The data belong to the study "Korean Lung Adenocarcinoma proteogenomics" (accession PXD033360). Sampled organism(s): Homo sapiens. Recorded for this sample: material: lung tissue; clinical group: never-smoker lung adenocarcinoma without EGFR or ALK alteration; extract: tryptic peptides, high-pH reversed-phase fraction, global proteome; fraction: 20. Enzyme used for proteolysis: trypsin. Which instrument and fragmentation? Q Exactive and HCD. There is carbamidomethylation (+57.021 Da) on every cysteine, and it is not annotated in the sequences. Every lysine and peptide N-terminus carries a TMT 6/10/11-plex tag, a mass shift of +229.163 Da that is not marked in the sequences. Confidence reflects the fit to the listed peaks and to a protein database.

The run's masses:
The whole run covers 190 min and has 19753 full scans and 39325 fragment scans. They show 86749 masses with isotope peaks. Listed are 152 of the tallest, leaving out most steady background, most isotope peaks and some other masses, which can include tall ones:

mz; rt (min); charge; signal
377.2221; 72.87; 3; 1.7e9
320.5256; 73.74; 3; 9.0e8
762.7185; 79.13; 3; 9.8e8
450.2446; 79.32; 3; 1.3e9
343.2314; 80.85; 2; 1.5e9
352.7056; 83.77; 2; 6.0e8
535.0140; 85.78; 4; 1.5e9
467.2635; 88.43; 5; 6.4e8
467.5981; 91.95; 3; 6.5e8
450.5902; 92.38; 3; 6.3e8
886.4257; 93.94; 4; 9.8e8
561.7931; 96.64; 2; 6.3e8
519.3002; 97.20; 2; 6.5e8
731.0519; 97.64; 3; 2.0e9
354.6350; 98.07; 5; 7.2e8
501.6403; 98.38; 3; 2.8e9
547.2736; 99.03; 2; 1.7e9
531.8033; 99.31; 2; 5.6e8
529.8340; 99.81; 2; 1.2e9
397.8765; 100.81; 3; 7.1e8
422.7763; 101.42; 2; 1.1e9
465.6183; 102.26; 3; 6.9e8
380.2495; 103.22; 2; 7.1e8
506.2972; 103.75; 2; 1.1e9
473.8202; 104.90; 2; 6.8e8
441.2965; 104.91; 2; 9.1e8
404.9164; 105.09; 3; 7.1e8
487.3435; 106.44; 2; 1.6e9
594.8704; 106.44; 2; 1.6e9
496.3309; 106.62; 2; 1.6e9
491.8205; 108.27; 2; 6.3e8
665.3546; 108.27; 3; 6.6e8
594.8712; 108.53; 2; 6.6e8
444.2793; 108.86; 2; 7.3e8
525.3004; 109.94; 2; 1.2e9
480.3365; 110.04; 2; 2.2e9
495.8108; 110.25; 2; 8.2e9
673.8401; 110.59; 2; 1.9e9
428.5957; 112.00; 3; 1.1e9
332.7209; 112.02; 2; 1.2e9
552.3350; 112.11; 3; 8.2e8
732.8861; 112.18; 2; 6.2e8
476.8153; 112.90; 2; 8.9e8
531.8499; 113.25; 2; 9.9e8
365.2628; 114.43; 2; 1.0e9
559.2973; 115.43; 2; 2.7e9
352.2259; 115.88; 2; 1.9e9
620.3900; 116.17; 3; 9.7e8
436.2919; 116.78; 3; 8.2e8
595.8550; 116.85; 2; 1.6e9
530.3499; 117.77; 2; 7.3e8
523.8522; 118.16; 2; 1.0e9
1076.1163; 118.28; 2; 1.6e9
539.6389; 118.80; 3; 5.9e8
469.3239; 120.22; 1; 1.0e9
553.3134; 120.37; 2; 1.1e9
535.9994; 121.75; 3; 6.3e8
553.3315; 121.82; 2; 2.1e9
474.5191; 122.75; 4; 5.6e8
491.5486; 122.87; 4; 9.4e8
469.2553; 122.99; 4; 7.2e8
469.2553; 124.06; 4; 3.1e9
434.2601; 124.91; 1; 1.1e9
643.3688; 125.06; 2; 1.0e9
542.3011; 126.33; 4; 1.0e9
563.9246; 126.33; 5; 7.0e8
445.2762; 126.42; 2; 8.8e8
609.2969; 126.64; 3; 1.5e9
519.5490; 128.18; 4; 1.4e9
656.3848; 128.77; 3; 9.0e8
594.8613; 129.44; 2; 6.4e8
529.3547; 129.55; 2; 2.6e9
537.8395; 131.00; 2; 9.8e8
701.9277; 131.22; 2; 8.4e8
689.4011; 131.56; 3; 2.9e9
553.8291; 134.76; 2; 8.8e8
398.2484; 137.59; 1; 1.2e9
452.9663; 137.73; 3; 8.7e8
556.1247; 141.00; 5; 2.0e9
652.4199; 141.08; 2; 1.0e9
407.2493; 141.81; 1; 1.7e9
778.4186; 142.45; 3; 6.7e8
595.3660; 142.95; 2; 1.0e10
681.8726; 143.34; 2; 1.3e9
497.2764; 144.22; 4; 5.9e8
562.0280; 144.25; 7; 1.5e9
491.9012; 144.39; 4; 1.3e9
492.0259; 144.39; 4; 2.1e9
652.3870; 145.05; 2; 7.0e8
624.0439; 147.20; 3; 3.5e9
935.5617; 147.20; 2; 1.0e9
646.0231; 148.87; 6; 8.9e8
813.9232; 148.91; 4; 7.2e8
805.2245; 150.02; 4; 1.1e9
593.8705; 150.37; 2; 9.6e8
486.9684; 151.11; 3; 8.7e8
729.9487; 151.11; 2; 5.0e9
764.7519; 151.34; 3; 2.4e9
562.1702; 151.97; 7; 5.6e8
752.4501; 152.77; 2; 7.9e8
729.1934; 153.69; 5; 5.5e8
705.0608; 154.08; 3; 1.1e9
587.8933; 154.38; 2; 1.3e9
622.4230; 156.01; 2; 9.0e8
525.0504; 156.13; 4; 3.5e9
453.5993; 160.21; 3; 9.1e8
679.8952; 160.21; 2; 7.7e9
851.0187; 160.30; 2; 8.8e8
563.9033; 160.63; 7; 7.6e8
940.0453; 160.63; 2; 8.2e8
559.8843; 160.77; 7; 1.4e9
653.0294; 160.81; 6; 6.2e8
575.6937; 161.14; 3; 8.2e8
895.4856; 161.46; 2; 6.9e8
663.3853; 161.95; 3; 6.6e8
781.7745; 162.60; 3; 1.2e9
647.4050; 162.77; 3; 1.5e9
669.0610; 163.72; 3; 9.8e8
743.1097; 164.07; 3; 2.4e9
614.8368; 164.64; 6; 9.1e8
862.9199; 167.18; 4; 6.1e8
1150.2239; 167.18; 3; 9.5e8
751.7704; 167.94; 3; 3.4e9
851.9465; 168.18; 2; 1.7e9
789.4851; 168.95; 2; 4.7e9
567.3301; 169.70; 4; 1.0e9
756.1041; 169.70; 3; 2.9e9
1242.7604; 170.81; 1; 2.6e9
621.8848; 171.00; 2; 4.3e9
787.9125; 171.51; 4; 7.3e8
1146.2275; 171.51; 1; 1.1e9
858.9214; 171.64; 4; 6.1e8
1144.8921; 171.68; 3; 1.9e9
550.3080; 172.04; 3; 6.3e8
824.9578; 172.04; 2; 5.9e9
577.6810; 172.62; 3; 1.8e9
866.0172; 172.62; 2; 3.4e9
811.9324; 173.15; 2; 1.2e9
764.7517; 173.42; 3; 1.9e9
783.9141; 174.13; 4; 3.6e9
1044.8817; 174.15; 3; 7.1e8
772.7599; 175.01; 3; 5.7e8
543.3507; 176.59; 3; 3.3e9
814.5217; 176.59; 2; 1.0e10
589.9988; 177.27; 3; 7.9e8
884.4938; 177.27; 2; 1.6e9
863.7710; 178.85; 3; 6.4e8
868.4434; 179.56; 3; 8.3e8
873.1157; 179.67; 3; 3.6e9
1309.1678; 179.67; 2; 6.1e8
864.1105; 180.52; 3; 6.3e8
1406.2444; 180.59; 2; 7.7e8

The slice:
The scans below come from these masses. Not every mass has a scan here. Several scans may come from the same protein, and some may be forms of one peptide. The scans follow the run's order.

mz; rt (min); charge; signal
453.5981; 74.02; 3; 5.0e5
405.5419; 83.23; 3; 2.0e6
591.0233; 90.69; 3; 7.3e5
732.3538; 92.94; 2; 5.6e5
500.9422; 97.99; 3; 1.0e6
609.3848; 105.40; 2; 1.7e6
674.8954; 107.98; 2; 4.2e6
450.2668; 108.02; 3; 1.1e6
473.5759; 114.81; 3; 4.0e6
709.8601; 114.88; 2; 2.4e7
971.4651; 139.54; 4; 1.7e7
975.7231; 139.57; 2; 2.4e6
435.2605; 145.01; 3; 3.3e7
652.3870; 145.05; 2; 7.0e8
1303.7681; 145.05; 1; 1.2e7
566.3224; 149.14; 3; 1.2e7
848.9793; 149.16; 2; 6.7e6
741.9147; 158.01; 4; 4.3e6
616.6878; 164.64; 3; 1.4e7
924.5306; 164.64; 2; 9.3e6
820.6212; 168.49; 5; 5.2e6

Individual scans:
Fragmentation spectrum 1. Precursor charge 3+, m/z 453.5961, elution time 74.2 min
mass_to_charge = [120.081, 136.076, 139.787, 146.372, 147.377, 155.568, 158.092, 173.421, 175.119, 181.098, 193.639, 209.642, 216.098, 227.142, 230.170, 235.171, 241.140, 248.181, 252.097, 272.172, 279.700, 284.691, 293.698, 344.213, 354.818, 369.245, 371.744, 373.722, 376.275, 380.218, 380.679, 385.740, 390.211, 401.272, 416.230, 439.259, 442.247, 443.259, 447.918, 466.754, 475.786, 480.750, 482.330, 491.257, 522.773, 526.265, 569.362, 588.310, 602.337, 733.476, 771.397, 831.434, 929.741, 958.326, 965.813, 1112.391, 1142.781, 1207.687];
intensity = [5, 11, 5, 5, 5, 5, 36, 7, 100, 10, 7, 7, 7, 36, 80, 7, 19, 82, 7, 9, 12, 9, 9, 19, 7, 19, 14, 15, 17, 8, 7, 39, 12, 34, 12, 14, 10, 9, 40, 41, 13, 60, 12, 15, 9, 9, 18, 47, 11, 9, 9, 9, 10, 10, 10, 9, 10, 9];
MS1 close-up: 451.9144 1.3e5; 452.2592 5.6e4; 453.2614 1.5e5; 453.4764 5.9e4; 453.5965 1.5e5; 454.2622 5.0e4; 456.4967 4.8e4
Sequence: no reliable match

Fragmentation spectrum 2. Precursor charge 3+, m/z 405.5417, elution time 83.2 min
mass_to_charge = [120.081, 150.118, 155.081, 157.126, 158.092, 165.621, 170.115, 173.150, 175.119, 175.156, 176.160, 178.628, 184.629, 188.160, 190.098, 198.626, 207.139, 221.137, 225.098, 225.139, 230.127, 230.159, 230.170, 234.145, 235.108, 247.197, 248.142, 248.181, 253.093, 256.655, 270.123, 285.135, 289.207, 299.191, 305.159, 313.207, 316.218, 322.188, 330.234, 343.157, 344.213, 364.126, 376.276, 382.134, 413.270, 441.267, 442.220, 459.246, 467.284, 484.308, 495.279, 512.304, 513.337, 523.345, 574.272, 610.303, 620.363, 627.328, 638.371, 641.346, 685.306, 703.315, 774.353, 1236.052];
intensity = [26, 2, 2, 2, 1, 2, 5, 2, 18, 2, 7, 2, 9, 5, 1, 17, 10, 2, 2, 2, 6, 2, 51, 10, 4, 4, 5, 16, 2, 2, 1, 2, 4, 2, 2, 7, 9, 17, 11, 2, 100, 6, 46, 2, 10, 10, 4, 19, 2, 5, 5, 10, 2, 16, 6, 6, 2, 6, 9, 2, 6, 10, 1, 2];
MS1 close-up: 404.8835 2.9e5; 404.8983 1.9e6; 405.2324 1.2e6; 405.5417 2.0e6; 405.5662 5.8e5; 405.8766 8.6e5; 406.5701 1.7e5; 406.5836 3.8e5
Sequence: NPAEDHFR
Probability: 99%
From: Threonylcarbamoyladenosine tRNA methylthiotransferase (CDKAL1, Q5VV42)
Assignments: b1 (344.213) | intact tag (230.170) | immonium F (120.081) | y3 (459.246) | y1 (175.119) | y2 (322.188) | b3 (512.304) | y5 (703.315) | a2 (413.270) | b2 (441.267) | a1 (316.218) | y3 2+ (230.127) | y4 (574.272) | internal EDH-H2O (364.126) | y5-H2O (685.306) | a3 (484.308) | b3-NH3 (495.279) | y3-NH3 (442.220) | internal DH (253.093) | internal HF (285.135) | b4 (641.346) | y2-NH3 (305.159) | y5-H2O 2+ (343.157) | internal DH-CO (225.098) | internal EDH (382.134) | y6 (774.353) | y1-NH3 (158.092)

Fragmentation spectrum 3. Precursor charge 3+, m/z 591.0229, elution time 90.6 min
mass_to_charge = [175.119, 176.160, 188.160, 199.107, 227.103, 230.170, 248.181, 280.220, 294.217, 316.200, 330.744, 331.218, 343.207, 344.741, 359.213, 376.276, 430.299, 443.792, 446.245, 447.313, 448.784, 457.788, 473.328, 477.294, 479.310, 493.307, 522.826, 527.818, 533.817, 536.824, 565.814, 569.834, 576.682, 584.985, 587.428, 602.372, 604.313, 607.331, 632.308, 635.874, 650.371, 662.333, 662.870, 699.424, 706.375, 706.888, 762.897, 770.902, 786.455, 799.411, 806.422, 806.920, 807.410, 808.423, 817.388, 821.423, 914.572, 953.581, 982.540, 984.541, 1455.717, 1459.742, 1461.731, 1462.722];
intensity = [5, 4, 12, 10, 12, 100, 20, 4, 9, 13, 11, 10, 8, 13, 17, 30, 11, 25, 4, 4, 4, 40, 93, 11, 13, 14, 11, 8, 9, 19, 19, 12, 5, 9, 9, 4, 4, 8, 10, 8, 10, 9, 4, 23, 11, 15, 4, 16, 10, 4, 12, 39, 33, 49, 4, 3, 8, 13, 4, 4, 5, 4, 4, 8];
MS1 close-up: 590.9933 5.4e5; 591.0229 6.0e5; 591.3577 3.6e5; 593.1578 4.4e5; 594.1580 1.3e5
Sequence: KTPEASPEPK
Probability: 99%
From: 26S proteasome non-ATPase regulatory subunit 1 (PSMD1, Q99460)
Assignments: intact tag (230.170) | y2 (473.328) | b4 2+ (457.788) | y1 (376.276) | y4 (699.424) | b6 2+ (536.824) | b5 2+ (493.307) | b2 2+ (344.741) | y5 (786.455) | b1 2+ (294.217) | b1 (587.428) | b6-H2O 2+ (527.818) | b4 (914.572) | b4-H2O 2+ (448.784) | y3 (602.372)

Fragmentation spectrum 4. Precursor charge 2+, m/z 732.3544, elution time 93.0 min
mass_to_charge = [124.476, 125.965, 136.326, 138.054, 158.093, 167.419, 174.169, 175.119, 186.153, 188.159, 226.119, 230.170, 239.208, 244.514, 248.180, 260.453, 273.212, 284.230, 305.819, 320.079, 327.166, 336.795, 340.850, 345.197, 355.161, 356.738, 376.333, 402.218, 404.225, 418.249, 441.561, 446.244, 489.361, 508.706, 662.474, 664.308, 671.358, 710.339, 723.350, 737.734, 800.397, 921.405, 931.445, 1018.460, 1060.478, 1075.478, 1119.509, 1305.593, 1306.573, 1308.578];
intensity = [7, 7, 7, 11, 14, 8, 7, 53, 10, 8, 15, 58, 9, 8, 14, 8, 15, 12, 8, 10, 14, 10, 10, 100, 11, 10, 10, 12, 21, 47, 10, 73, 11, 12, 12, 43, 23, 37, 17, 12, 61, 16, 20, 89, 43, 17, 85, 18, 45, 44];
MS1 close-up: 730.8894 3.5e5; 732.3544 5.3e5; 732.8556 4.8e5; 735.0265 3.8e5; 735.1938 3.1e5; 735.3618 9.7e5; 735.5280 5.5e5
Sequence: DTPQEMEQTR
Probability: 99%
From: Cullin-2 (CUL2, Q13617)
Assignments: b1 (345.197) | y8 (1018.460) | y9 (1119.509) | b2 (446.244) | b5 (800.397) | intact tag (230.170) | y1 (175.119) | a2 (418.249) | y5 (664.308) | b7 (1060.478) | b4 (671.358) | y3 (404.225) | b6 (931.445) | parent-H2O 2+ (723.350) | y7 (921.405) | internal PQ (226.119) | y1-NH3 (158.093) | internal TPQ (327.166) | internal PQE (355.161)

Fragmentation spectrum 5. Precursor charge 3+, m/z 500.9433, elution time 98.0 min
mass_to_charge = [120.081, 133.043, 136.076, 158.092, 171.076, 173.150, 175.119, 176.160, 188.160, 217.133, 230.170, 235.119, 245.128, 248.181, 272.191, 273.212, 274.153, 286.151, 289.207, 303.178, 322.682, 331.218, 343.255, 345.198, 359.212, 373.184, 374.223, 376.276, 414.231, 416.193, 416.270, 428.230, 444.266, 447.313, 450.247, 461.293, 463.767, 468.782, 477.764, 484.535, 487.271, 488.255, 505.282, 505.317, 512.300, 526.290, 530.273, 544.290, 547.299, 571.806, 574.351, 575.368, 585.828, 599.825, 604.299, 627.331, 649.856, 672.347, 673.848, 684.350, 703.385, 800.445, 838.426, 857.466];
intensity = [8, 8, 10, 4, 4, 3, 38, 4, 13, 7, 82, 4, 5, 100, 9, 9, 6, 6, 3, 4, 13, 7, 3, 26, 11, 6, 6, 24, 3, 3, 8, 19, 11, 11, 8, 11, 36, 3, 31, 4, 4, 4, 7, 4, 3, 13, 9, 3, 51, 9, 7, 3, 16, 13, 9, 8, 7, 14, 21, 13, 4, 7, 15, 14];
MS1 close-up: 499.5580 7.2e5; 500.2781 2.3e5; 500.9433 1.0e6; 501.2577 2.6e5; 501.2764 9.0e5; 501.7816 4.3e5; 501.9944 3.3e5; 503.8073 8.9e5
Sequence: EERGPGVPFQR
Probability: 99%
From: Galectin-7 (LGALS7, P47929)
Assignments: intact tag (230.170) | y4 (547.299) | y1 (175.119) | b7 2+ (477.764) | b6 2+ (428.230) | b6-NH3 (838.426) | y8 (857.466) | b8 2+ (526.290) | b3 2+ (322.682) | b4-NH3 (684.350) | b9 2+ (599.825) | b1 (359.212) | y4-NH3 (530.273) | y10 2+ (571.806) | immonium F (120.081) | b3-NH3 (627.331) | y3 (450.247) | a1 (331.218) | y7 (800.445) | y2-NH3 (286.151) | y4 2+ (274.153) | internal PFQ (373.184) | y6 (703.385) | y1-NH3 (158.092) | y2 (303.178) | b2 (488.255)

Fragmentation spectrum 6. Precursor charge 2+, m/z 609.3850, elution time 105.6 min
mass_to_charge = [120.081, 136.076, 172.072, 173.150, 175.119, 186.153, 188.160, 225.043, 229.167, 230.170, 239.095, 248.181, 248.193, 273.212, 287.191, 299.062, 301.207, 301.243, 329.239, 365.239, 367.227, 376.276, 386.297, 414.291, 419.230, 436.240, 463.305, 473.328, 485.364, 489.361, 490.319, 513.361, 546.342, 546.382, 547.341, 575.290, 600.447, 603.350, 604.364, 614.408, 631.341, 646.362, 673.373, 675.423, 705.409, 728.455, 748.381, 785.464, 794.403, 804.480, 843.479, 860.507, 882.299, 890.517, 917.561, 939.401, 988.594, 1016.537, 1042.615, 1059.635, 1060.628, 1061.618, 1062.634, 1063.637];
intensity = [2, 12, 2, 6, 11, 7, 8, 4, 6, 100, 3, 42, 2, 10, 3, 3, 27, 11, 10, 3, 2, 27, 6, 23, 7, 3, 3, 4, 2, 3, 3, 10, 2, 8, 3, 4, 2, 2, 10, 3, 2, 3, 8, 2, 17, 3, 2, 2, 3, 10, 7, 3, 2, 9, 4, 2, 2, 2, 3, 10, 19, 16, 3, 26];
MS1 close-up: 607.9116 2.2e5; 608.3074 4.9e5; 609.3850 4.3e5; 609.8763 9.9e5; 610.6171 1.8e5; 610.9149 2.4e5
Sequence: ALVTGGNK
Probability: 99%
From: Carbonyl reductase [NADPH] 1 (CBR1, P16152)
Assignments: intact tag (230.170) | y1 (376.276) | b1 (301.207) | b2 (414.291) | y5 (705.409) | b3 (513.361) | y6 (804.480) | a1 (273.212) | y4 (604.364) | a2 (386.297) | y7 (917.561) | y2 (490.319) | b6 (728.455) | y3 (547.341) | b4 (614.408) | a3 (485.364)

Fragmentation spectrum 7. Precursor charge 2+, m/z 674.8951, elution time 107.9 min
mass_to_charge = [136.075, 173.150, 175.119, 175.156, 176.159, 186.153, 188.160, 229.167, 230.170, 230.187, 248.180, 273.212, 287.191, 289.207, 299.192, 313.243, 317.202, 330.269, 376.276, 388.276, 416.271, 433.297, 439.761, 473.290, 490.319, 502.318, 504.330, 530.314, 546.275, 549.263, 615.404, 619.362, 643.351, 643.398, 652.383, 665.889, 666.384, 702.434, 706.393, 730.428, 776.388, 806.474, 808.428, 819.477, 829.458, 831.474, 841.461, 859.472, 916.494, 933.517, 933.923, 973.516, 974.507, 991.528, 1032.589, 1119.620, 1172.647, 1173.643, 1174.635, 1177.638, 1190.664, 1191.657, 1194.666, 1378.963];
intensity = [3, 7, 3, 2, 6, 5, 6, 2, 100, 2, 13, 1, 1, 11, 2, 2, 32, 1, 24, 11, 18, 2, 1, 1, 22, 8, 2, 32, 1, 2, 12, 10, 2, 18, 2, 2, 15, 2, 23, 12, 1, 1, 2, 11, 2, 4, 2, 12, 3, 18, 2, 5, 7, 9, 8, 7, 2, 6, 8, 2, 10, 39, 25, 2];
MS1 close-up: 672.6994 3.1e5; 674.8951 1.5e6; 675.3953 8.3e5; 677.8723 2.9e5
Sequence: SVNLSENK
Probability: 99%
From: Trafficking protein particle complex subunit 8 (TRAPPC8, Q9Y2L5)
Assignments: intact tag (230.170) | b1 (317.202) | b3 (530.314) | y1 (376.276) | y4 (706.393) | y2 (490.319) | b2 (416.271) | y6 (933.517) | b4 (643.398) | parent-NH3 2+ (666.384) | a4 (615.404) | b6 (859.472) | b5 (730.428) | a2 (388.276) | y5 (819.477) | a1 (289.207) | y3 (619.362) | y7 (1032.589) | a3 (502.318) | b7 (973.516) | a6 (831.474) | y6-NH3 (916.494) | a5 (702.434) | parent-H2O 2+ (665.889) | b6-H2O (841.461) | y2-NH3 (473.290)

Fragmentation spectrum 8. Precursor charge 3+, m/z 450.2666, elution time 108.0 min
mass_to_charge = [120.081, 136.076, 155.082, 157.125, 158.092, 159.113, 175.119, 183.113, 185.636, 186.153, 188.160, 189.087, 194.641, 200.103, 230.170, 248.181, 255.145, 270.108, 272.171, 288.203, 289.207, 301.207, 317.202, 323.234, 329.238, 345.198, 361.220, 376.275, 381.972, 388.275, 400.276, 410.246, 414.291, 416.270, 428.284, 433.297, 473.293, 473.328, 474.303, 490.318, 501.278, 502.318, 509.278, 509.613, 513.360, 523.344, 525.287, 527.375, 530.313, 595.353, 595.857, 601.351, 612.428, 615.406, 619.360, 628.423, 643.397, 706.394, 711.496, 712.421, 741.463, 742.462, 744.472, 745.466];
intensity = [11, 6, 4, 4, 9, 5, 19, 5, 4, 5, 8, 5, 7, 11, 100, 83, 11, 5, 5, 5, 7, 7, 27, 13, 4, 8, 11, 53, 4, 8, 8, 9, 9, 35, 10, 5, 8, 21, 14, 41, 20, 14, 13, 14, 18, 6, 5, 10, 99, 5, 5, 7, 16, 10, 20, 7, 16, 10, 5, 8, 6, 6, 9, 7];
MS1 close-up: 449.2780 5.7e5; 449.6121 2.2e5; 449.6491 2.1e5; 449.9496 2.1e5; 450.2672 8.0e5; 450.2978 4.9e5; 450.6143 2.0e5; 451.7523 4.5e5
The same neutral mass as scan 7, at another charge and at about the same time. The peaks in common include that scan's b1, b2, b3, b4, y1, y2, y3 and y4.
Sequence: SVNLSENK
Probability: 99%
From: Trafficking protein particle complex subunit 8 (TRAPPC8, Q9Y2L5)
Assignments: intact tag (230.170) | b3 (530.313) | y1 (376.275) | y2 (490.318) | b2 (416.270) | b1 (317.202) | y3 (619.360) | b4 (643.397) | a3 (502.318) | a4 (615.406) | y4 (706.394) | y5 2+ (410.246) | a2 (388.275) | y2-NH3 (473.293) | b5-H2O (712.421) | y3-H2O (601.351) | a1 (289.207)
Likely interfering peptide: VALVVHPGTAR/3 at m/z 450.28, with y1 (175.119) | b2 (400.276) | y5 (501.278) | b3 (513.360) | b4 (612.428) | b5 (711.496)

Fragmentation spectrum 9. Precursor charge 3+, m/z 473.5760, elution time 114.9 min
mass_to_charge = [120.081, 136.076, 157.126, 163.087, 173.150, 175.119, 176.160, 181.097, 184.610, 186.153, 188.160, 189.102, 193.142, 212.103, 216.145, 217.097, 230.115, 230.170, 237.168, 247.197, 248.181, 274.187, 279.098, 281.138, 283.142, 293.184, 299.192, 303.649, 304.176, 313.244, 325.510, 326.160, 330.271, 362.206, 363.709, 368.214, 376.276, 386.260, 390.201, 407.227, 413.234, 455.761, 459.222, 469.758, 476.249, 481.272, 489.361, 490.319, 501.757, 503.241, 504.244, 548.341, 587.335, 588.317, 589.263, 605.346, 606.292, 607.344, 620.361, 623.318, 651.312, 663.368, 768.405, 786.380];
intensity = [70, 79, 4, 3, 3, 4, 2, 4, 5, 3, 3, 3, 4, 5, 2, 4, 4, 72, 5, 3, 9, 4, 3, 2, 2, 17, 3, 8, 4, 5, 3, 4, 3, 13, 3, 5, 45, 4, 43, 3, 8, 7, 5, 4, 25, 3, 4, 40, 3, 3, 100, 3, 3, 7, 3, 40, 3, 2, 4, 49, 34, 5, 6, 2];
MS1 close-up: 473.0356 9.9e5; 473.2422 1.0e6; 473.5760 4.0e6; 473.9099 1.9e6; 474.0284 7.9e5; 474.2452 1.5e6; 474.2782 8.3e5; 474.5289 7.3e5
Sequence: CNFYDNK
Probability: 99%
From: Lysosomal protective protein (CTSA, P10619)
Assignments: b2 (504.244) | immonium Y (136.076) | intact tag (230.170) | immonium F (120.081) | a3 (623.318) | y1 (376.276) | b1 (390.201) | y2 (490.319) | y3 (605.346) | b3 (651.312) | a2 (476.249) | a1 (362.206) | y3-NH3 (588.317) | y4 (768.405) | internal YD (279.098) | y3-H2O (587.335)

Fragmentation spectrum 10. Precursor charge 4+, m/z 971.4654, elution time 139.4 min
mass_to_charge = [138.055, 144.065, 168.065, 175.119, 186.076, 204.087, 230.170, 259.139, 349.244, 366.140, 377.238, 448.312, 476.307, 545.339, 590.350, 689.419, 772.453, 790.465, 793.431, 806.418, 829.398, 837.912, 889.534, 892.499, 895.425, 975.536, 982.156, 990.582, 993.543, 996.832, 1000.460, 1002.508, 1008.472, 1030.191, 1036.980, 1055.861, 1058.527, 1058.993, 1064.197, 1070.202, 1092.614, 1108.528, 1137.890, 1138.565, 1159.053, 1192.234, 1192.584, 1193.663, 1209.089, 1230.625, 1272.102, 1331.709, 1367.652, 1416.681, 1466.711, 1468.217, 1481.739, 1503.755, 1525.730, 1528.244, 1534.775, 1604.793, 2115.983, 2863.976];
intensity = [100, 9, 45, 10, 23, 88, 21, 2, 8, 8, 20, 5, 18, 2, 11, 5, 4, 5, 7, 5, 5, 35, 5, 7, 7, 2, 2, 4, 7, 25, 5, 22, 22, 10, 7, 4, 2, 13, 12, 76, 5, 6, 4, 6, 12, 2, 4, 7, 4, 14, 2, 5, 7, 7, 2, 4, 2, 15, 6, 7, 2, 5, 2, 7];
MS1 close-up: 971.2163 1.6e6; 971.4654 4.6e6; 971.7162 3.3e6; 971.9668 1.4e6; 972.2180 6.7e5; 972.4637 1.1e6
Sequence: FVNVTVTPEDQCRPNNVCTGVLTR with an N-glycan of about 876 Da, composition not settled, taking the precursor as the M+1 isotope peak
Probability: 90%
From: Azurocidin (AZU1, P20160)
Assignments: HexNAc fragment oxonium (138.055) | HexNAc oxonium (204.087) | Y1 3+ (1070.202) | HexNAc-2H2O oxonium (168.065) | y14 2+ (837.912) | HexNAc-H2O oxonium (186.076) | y9-NH3 (1002.508) | y17 2+ (1008.472) | intact tag (230.170) | b1 (377.238) | b2 (476.307) | y11 (1230.625) | y18 2+ (1058.993) | y20 2+ (1159.053) | b3 (590.350) | y1 (175.119) | HexNAc fragment oxonium (144.065) | HexHexNAc oxonium (366.140) | a1 (349.244) | y15 2+ (895.425) | y19 2+ (1108.528) | y14-NH3 2+ (829.398) | y7 (806.418) | Y1 2+ (1604.793) | a2 (448.312) | b10 (1331.709) | b5 (790.465) | b4 (689.419) | b6 (889.534) | b5-H2O (772.453) | b7 (990.582) | Y2 3+ (1137.890) | y2-NH3 (259.139) | y5 (545.339)

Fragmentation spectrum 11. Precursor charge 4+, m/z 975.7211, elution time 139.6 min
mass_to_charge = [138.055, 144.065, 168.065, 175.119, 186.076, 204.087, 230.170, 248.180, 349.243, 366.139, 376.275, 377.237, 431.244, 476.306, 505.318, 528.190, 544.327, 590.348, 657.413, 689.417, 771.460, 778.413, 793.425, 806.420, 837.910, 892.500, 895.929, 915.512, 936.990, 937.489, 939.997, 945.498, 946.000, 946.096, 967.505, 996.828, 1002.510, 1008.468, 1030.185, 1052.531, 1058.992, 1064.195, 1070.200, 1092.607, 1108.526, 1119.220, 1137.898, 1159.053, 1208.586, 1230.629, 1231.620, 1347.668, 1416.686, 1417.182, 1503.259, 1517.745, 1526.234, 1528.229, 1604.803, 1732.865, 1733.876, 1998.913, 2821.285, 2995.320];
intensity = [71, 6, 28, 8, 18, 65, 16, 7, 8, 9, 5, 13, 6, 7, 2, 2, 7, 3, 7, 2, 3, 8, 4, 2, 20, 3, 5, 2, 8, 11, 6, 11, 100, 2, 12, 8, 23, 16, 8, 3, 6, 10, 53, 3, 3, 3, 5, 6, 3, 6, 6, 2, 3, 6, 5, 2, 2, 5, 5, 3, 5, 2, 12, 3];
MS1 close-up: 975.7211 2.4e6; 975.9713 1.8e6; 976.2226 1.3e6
Sequence: no peptide assigned

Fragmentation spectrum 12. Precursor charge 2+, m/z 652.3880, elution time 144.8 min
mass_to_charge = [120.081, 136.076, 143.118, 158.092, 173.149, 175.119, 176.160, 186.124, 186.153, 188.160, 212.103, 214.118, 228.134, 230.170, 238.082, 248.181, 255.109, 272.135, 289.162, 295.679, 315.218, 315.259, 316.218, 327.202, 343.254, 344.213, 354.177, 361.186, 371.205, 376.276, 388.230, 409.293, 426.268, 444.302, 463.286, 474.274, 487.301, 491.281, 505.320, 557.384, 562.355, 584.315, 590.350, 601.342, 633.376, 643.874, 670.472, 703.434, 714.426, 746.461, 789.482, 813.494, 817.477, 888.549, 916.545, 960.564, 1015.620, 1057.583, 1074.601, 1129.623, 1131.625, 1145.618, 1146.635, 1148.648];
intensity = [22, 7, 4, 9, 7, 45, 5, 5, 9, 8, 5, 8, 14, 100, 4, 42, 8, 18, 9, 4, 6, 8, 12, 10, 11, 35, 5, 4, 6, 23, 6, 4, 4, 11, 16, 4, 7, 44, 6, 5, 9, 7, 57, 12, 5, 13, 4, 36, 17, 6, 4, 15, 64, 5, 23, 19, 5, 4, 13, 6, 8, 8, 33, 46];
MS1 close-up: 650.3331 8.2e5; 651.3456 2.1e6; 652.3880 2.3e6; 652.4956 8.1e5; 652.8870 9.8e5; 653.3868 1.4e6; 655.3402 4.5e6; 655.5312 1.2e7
Sequence: NFVINVVNR
Probability: 99%
From: Collagen alpha-2(VI) chain (COL6A2, P12110)
Assignments: intact tag (230.170) | b5 (817.477) | b3 (590.350) | y1 (175.119) | b2 (491.281) | b4 (703.434) | b1 (344.213) | b6 (916.545) | immonium F (120.081) | y8 (960.564) | y2-NH3 (272.135) | y6 (714.426) | a2 (463.286) | y7 (813.494) | internal IN (228.134) | parent-NH3 2+ (643.874) | a1 (316.218) | y5 (601.342) | internal VIN (327.202) | a3 (562.355) | y1-NH3 (158.092) | y2 (289.162) | internal NV (214.118) | y5-NH3 (584.315) | y4 (487.301) | y3-NH3 (371.205) | y3 (388.230) | internal NV-CO (186.124) | a6 (888.549) | b7 (1015.620) | a5 (789.482) | internal VINV (426.268) | internal FVIN (474.274)

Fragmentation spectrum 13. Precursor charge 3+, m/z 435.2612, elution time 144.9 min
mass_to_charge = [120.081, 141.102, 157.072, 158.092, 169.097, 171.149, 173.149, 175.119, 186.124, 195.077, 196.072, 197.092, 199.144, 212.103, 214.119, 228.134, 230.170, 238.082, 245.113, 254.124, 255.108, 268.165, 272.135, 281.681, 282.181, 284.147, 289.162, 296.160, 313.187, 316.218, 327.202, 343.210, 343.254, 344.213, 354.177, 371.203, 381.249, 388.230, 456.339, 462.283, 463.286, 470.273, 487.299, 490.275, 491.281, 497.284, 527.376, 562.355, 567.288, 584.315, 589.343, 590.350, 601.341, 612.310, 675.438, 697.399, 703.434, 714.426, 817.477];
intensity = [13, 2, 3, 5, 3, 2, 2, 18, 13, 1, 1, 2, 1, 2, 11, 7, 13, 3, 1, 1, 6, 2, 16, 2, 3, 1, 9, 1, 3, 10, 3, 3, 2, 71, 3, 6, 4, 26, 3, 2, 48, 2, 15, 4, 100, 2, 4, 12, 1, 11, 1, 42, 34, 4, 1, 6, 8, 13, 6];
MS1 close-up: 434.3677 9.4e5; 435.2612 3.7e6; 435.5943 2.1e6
Same neutral mass as scan 12, at another charge and at about the same time. Recurring here: that scan's b4, b5, y1, y2, y3, y4, y5 and y6.
Sequence: NFVINVVNR
Probability: 99%
From: Collagen alpha-2(VI) chain (COL6A2, P12110)
Assignments: b2 (491.281) | b1 (344.213) | a2 (463.286) | b3 (590.350) | y5 (601.341) | y3 (388.230) | y1 (175.119) | y2-NH3 (272.135) | y4 (487.299) | intact tag (230.170) | internal NV-CO (186.124) | immonium F (120.081) | y6 (714.426) | a3 (562.355) | internal NV (214.119) | y5-NH3 (584.315) | a1 (316.218) | y2 (289.162) | b4 (703.434) | internal IN (228.134) | y6-NH3 (697.399) | y3-NH3 (371.203) | b5 (817.477) | y1-NH3 (158.092) | internal VIN (327.202) | internal NVV (313.187) | internal VV-CO (171.149) | y4-NH3 (470.273) | internal VV (199.144) | a4 (675.438)

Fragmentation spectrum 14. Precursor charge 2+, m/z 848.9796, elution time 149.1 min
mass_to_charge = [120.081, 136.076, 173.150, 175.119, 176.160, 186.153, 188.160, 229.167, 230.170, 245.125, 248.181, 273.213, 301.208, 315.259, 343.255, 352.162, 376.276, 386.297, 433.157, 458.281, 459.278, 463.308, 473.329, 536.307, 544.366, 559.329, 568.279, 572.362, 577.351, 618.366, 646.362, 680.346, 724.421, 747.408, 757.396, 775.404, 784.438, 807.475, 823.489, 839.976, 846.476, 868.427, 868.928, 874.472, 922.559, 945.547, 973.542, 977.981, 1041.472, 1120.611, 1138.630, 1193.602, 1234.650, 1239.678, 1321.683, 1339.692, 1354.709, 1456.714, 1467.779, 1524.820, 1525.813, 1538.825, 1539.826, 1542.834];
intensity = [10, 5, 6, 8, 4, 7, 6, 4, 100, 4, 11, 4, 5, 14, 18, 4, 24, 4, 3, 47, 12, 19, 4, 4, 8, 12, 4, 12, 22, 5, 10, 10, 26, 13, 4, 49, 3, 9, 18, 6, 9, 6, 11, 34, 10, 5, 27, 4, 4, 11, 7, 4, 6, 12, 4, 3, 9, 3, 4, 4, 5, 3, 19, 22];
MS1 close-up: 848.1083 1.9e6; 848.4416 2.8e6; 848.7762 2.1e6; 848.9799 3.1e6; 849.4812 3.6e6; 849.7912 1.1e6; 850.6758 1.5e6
Sequence: LDTSEVVFNSK
Probability: 99%
From: Galectin-7 (LGALS7, P47929)
Assignments: intact tag (230.170) | b5 (775.404) | b2 (458.281) | b6 (874.472) | b7 (973.542) | y4 (724.421) | y1 (376.276) | y3 (577.351) | y2 (463.308) | y5 (823.489) | b1 (343.255) | a1 (315.259) | a5 (747.408) | y9 (1239.678) | b3 (559.329) | b8 (1120.611) | immonium F (120.081) | b4 (646.362) | y6 (922.559) | y10 (1354.709) | a6 (846.476) | y8 (1138.630) | b9 (1234.650) | parent-H2O 2+ (839.976) | a4 (618.366) | a7 (945.547) | b10 (1321.683) | b5-H2O (757.396) | internal DTSE (433.157)

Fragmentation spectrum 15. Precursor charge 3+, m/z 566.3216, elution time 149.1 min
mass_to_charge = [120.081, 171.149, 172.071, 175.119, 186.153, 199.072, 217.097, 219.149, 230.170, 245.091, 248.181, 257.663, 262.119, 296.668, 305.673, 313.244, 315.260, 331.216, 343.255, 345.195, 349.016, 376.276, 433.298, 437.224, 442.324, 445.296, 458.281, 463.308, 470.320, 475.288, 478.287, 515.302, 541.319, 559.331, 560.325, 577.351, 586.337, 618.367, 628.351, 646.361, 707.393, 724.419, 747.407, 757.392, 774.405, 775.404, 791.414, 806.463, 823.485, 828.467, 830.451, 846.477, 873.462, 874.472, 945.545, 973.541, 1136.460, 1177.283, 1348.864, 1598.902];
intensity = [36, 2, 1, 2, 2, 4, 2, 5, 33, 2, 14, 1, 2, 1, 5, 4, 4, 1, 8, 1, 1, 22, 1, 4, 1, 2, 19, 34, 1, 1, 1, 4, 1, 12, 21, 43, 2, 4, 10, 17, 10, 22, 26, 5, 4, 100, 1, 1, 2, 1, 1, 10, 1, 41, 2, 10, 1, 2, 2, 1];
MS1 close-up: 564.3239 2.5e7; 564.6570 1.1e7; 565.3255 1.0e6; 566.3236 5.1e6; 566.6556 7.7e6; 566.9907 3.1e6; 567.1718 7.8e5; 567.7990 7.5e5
The same neutral mass as scan 14, at another charge and at about the same time. Shared peaks include that scan's b5, b6, b7, y1, y2, y3, y4 and y5.
Sequence: LDTSEVVFNSK
Probability: 99%
From: Galectin-7 (LGALS7, P47929)
Assignments: b5 (775.404) | y3 (577.351) | b6 (874.472) | immonium F (120.081) | y2 (463.308) | intact tag (230.170) | a5 (747.407) | y1 (376.276) | y4 (724.419) | parent-H2O 3+ (560.325) | b2 (458.281) | b4 (646.361) | b3 (559.331) | b7 (973.541) | b4-H2O (628.351) | y4-NH3 (707.393) | a6 (846.477) | b1 (343.255) | b5-H2O (757.392) | a1 (315.260) | a4 (618.367) | y5 (823.485) | internal FN (262.119) | y2-H2O (445.296) | a7 (945.545) | b3-H2O (541.319) | y5-NH3 (806.463)

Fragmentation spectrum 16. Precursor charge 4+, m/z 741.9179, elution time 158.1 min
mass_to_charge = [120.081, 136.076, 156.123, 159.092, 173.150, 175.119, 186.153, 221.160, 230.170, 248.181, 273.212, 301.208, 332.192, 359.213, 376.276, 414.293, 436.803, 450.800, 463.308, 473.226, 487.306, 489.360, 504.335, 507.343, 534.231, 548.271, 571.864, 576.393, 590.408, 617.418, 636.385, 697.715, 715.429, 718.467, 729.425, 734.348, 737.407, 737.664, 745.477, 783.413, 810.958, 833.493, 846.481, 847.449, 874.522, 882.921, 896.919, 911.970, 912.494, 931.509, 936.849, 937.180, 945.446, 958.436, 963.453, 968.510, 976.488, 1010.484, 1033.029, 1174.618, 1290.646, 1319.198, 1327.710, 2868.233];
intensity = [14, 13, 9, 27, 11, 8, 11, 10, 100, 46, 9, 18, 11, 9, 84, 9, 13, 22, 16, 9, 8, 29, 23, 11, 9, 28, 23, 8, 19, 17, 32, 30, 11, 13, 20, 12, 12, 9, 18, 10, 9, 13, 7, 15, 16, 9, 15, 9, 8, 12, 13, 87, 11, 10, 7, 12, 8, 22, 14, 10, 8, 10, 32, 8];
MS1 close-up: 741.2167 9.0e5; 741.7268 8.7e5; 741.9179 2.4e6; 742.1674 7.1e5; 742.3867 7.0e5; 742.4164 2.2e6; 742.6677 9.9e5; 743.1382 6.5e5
Sequence: AIKELEEWYARQDEQLQK
Probability: 99%
From: Clathrin light chain A (CLTA, P09496)
Assignments: intact tag (230.170) | y1 (376.276) | y9-NH3 (1327.710) | b7 2+ (636.385) | b13 3+ (697.715) | immonium W (159.092) | b6 2+ (571.864) | y2 (504.335) | b4 2+ (450.800) | b8 2+ (729.425) | b1 (301.208) | y4 (745.477) | y3 (617.418) | y5 (874.522) | y11 2+ (847.449) | y14 2+ (1033.029) | immonium Y (136.076) | parent-H2O 4+ (737.407) | b5 2+ (507.343) | b15 2+ (1174.618) | b15 3+ (783.413) | a1 (273.212) | b2 (414.293) | parent-NH3 4+ (737.664) | b9 2+ (810.958) | y12 2+ (911.970) | y13 2+ (976.488) | y2-NH3 (487.306) | b10 2+ (846.481)

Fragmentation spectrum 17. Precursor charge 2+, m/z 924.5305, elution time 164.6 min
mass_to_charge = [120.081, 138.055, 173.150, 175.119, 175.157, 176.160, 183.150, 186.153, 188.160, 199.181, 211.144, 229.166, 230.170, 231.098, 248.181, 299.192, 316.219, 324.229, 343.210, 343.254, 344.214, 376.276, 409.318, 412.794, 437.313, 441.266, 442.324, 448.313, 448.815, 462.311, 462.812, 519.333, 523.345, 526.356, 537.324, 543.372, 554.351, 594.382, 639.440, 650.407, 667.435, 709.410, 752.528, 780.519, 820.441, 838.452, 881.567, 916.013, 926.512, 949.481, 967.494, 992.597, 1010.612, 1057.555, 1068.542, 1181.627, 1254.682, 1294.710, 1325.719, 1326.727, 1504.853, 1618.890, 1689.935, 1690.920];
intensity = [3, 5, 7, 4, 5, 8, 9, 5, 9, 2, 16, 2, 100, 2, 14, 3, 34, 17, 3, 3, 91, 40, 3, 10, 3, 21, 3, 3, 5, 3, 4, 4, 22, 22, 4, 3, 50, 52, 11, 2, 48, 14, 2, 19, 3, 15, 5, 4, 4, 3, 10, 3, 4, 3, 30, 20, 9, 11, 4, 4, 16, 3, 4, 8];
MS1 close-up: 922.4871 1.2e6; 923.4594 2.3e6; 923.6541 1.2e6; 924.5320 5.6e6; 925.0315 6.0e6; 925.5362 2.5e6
Sequence: NPLLITEEDAFK
Probability: 99%
From: Switch-associated protein 70 (SWAP70, Q9UH65)
Assignments: intact tag (230.170) | b1 (344.214) | y3 (594.382) | b3 (554.351) | b4 (667.435) | y1 (376.276) | a1 (316.219) | y7 (1068.542) | y2 (523.345) | a3 (526.356) | b2 (441.266) | y8 (1181.627) | b5 (780.519) | internal PLL (324.229) | internal PL (211.144) | y11 (1504.853) | y5 (838.452) | y4 (709.410) | a4 (639.440) | y9 (1294.710) | y6 (967.494) | b9 (1254.682) | internal PL-CO (183.150) | b6 (881.567) | parent-NH3 2+ (916.013) | b7 (1010.612) | b10 isotope (1326.727) | b3-NH3 (537.324) | b10 (1325.719) | immonium F (120.081) | y5-H2O (820.441) | y6-H2O (949.481) | b7-H2O (992.597) | internal PLLI (437.313) | a5 (752.528) | internal TE (231.098) | b4-NH3 (650.407)

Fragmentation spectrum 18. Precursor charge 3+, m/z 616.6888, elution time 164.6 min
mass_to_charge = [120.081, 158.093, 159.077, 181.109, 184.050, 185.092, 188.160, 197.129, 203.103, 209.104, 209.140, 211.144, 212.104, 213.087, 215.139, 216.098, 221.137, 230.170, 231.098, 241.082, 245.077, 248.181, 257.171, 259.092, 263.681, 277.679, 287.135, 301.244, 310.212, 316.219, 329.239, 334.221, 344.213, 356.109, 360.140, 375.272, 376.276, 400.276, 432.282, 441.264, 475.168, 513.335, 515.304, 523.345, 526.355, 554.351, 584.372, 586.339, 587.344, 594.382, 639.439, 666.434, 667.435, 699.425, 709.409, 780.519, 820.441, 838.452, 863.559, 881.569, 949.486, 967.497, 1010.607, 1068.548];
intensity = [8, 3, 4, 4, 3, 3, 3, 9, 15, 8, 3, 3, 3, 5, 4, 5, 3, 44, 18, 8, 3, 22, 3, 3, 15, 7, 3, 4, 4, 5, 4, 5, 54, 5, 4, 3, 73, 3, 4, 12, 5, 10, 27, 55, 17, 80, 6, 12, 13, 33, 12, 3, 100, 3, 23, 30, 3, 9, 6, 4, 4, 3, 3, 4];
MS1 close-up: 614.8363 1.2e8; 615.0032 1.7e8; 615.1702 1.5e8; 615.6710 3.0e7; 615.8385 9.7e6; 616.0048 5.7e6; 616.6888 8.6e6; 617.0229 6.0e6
The same neutral mass as scan 17, in a different charge state and at about the same time. Shared peaks include scan 17's b7, y1, y2, y3, y4, y5, y6 and y7.
Sequence: NPLLITEEDAFK
Probability: 99%
From: Switch-associated protein 70 (SWAP70, Q9UH65)
Assignments: b4 (667.435) | b3 (554.351) | y1 (376.276) | y2 (523.345) | b1 (344.213) | intact tag (230.170) | y3 (594.382) | b5 (780.519) | y4 (709.409) | internal TE (231.098) | a3 (526.355) | internal TE-CO (203.103) | b2 (441.264) | a4 (639.439) | internal IT-H2O (197.129) | y5 (838.452) | internal EE-H2O (241.082) | immonium F (120.081) | b6-H2O (863.559) | internal TEED (475.168) | internal TE-H2O (213.087) | a1 (316.219) | b6 (881.569) | y7 (1068.548) | internal TEE (360.140) | internal IT (215.139) | y6-H2O (949.486) | y5-H2O (820.441) | y6 (967.497) | internal ED (245.077) | b7 (1010.607) | internal EE (259.092) | internal PL (211.144)

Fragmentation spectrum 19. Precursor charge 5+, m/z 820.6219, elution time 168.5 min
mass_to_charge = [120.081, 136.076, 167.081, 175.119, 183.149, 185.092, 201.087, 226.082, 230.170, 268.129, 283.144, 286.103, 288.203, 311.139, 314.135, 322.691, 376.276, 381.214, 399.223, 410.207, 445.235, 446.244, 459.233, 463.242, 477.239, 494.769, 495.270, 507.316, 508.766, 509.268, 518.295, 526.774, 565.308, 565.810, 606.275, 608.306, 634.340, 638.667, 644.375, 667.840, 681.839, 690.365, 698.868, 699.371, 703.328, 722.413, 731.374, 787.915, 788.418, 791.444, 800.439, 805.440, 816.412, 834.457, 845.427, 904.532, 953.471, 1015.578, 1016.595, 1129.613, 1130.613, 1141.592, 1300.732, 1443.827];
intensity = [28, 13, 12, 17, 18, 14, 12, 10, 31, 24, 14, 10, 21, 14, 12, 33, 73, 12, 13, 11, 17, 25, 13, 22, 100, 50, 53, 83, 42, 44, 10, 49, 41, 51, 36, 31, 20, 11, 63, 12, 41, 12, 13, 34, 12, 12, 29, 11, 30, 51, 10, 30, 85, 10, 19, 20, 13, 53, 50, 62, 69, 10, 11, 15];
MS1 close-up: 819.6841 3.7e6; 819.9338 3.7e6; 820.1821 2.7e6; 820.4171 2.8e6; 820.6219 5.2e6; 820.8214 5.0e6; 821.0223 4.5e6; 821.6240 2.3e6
Sequence: TDCPIHVYFVLDTSESVTM[+15.9949]QSPTDILLFHMK
Probability: 99%
From: Collagen alpha-2(VI) chain (COL6A2, P12110)
Assignments: b6 2+ (477.239) | b5 (816.412) | y2 (507.316) | y1 (376.276) | y3 (644.375) | y4 (791.444) | b7 2+ (526.774) | b9 2+ (681.839) | b3 (606.275) | y3 2+ (322.691) | b8 2+ (608.306) | intact tag (230.170) | a5 (788.418) | b10 2+ (731.374) | immonium F (120.081) | b2 (446.244) | y5 (904.532) | b12 2+ (845.427) | y10 (1443.827) | internal YF (311.139) | internal SP (185.092) | internal YF-CO (283.144) | b6 (953.471) | immonium Y (136.076) | internal PTD (314.135) | internal SP-H2O (167.081) | y10 2+ (722.413) | b4 (703.328) | internal VYF (410.207) | b11 2+ (787.915)
Likely interfering peptide: AFADAM[+15.9949]EVIPSTLAENAGLNPISTVTELR/4 at m/z 819.68, with y1 (175.119) | y2 (288.203) | y4 (518.295) | b4 (634.340) | y7 (805.440) | y9 (1015.578)

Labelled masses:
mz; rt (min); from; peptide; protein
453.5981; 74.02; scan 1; unknown; -
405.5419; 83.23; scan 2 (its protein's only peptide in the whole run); NPAEDHFR; CDKAL1 (rests on one peptide)
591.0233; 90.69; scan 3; KTPEASPEPK; PSMD1
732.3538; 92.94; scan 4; DTPQEMEQTR; CUL2
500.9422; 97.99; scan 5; EERGPGVPFQR; LGALS7
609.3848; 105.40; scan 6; ALVTGGNK; CBR1
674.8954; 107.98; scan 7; SVNLSENK; TRAPPC8
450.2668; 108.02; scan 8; SVNLSENK; TRAPPC8
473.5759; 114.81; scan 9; CNFYDNK; CTSA
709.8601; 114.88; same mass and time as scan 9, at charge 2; CNFYDNK; CTSA
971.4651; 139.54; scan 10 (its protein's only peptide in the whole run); FVNVTVTPEDQCRPNNVCTGVLTR, glycosylated (about 876 Da of glycan, composition uncertain), taking the precursor as the M+1 isotope peak; AZU1 (rests on one peptide)
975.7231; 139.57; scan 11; unknown; -
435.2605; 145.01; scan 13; NFVINVVNR; COL6A2
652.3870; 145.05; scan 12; NFVINVVNR; COL6A2
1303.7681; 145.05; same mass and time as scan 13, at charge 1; NFVINVVNR; COL6A2
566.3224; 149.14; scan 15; LDTSEVVFNSK; LGALS7
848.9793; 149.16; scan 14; LDTSEVVFNSK; LGALS7
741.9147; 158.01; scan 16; AIKELEEWYARQDEQLQK; CLTA
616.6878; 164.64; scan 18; NPLLITEEDAFK; SWAP70
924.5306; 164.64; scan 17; NPLLITEEDAFK; SWAP70
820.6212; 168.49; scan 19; TDCPIHVYFVLDTSESVTM[+15.9949]QSPTDILLFHMK; COL6A2

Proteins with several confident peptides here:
- Scans 5, 14 and 15: 2 peptides of Galectin-7 (LGALS7, P47929). These scans cover residues 55-65 and 73-83 of its 136 residues.
- Scans 12, 13 and 19: 2 peptides of Collagen alpha-2(VI) chain (COL6A2, P12110). These scans cover residues 41-71 and 636-644 of its 1019 residues.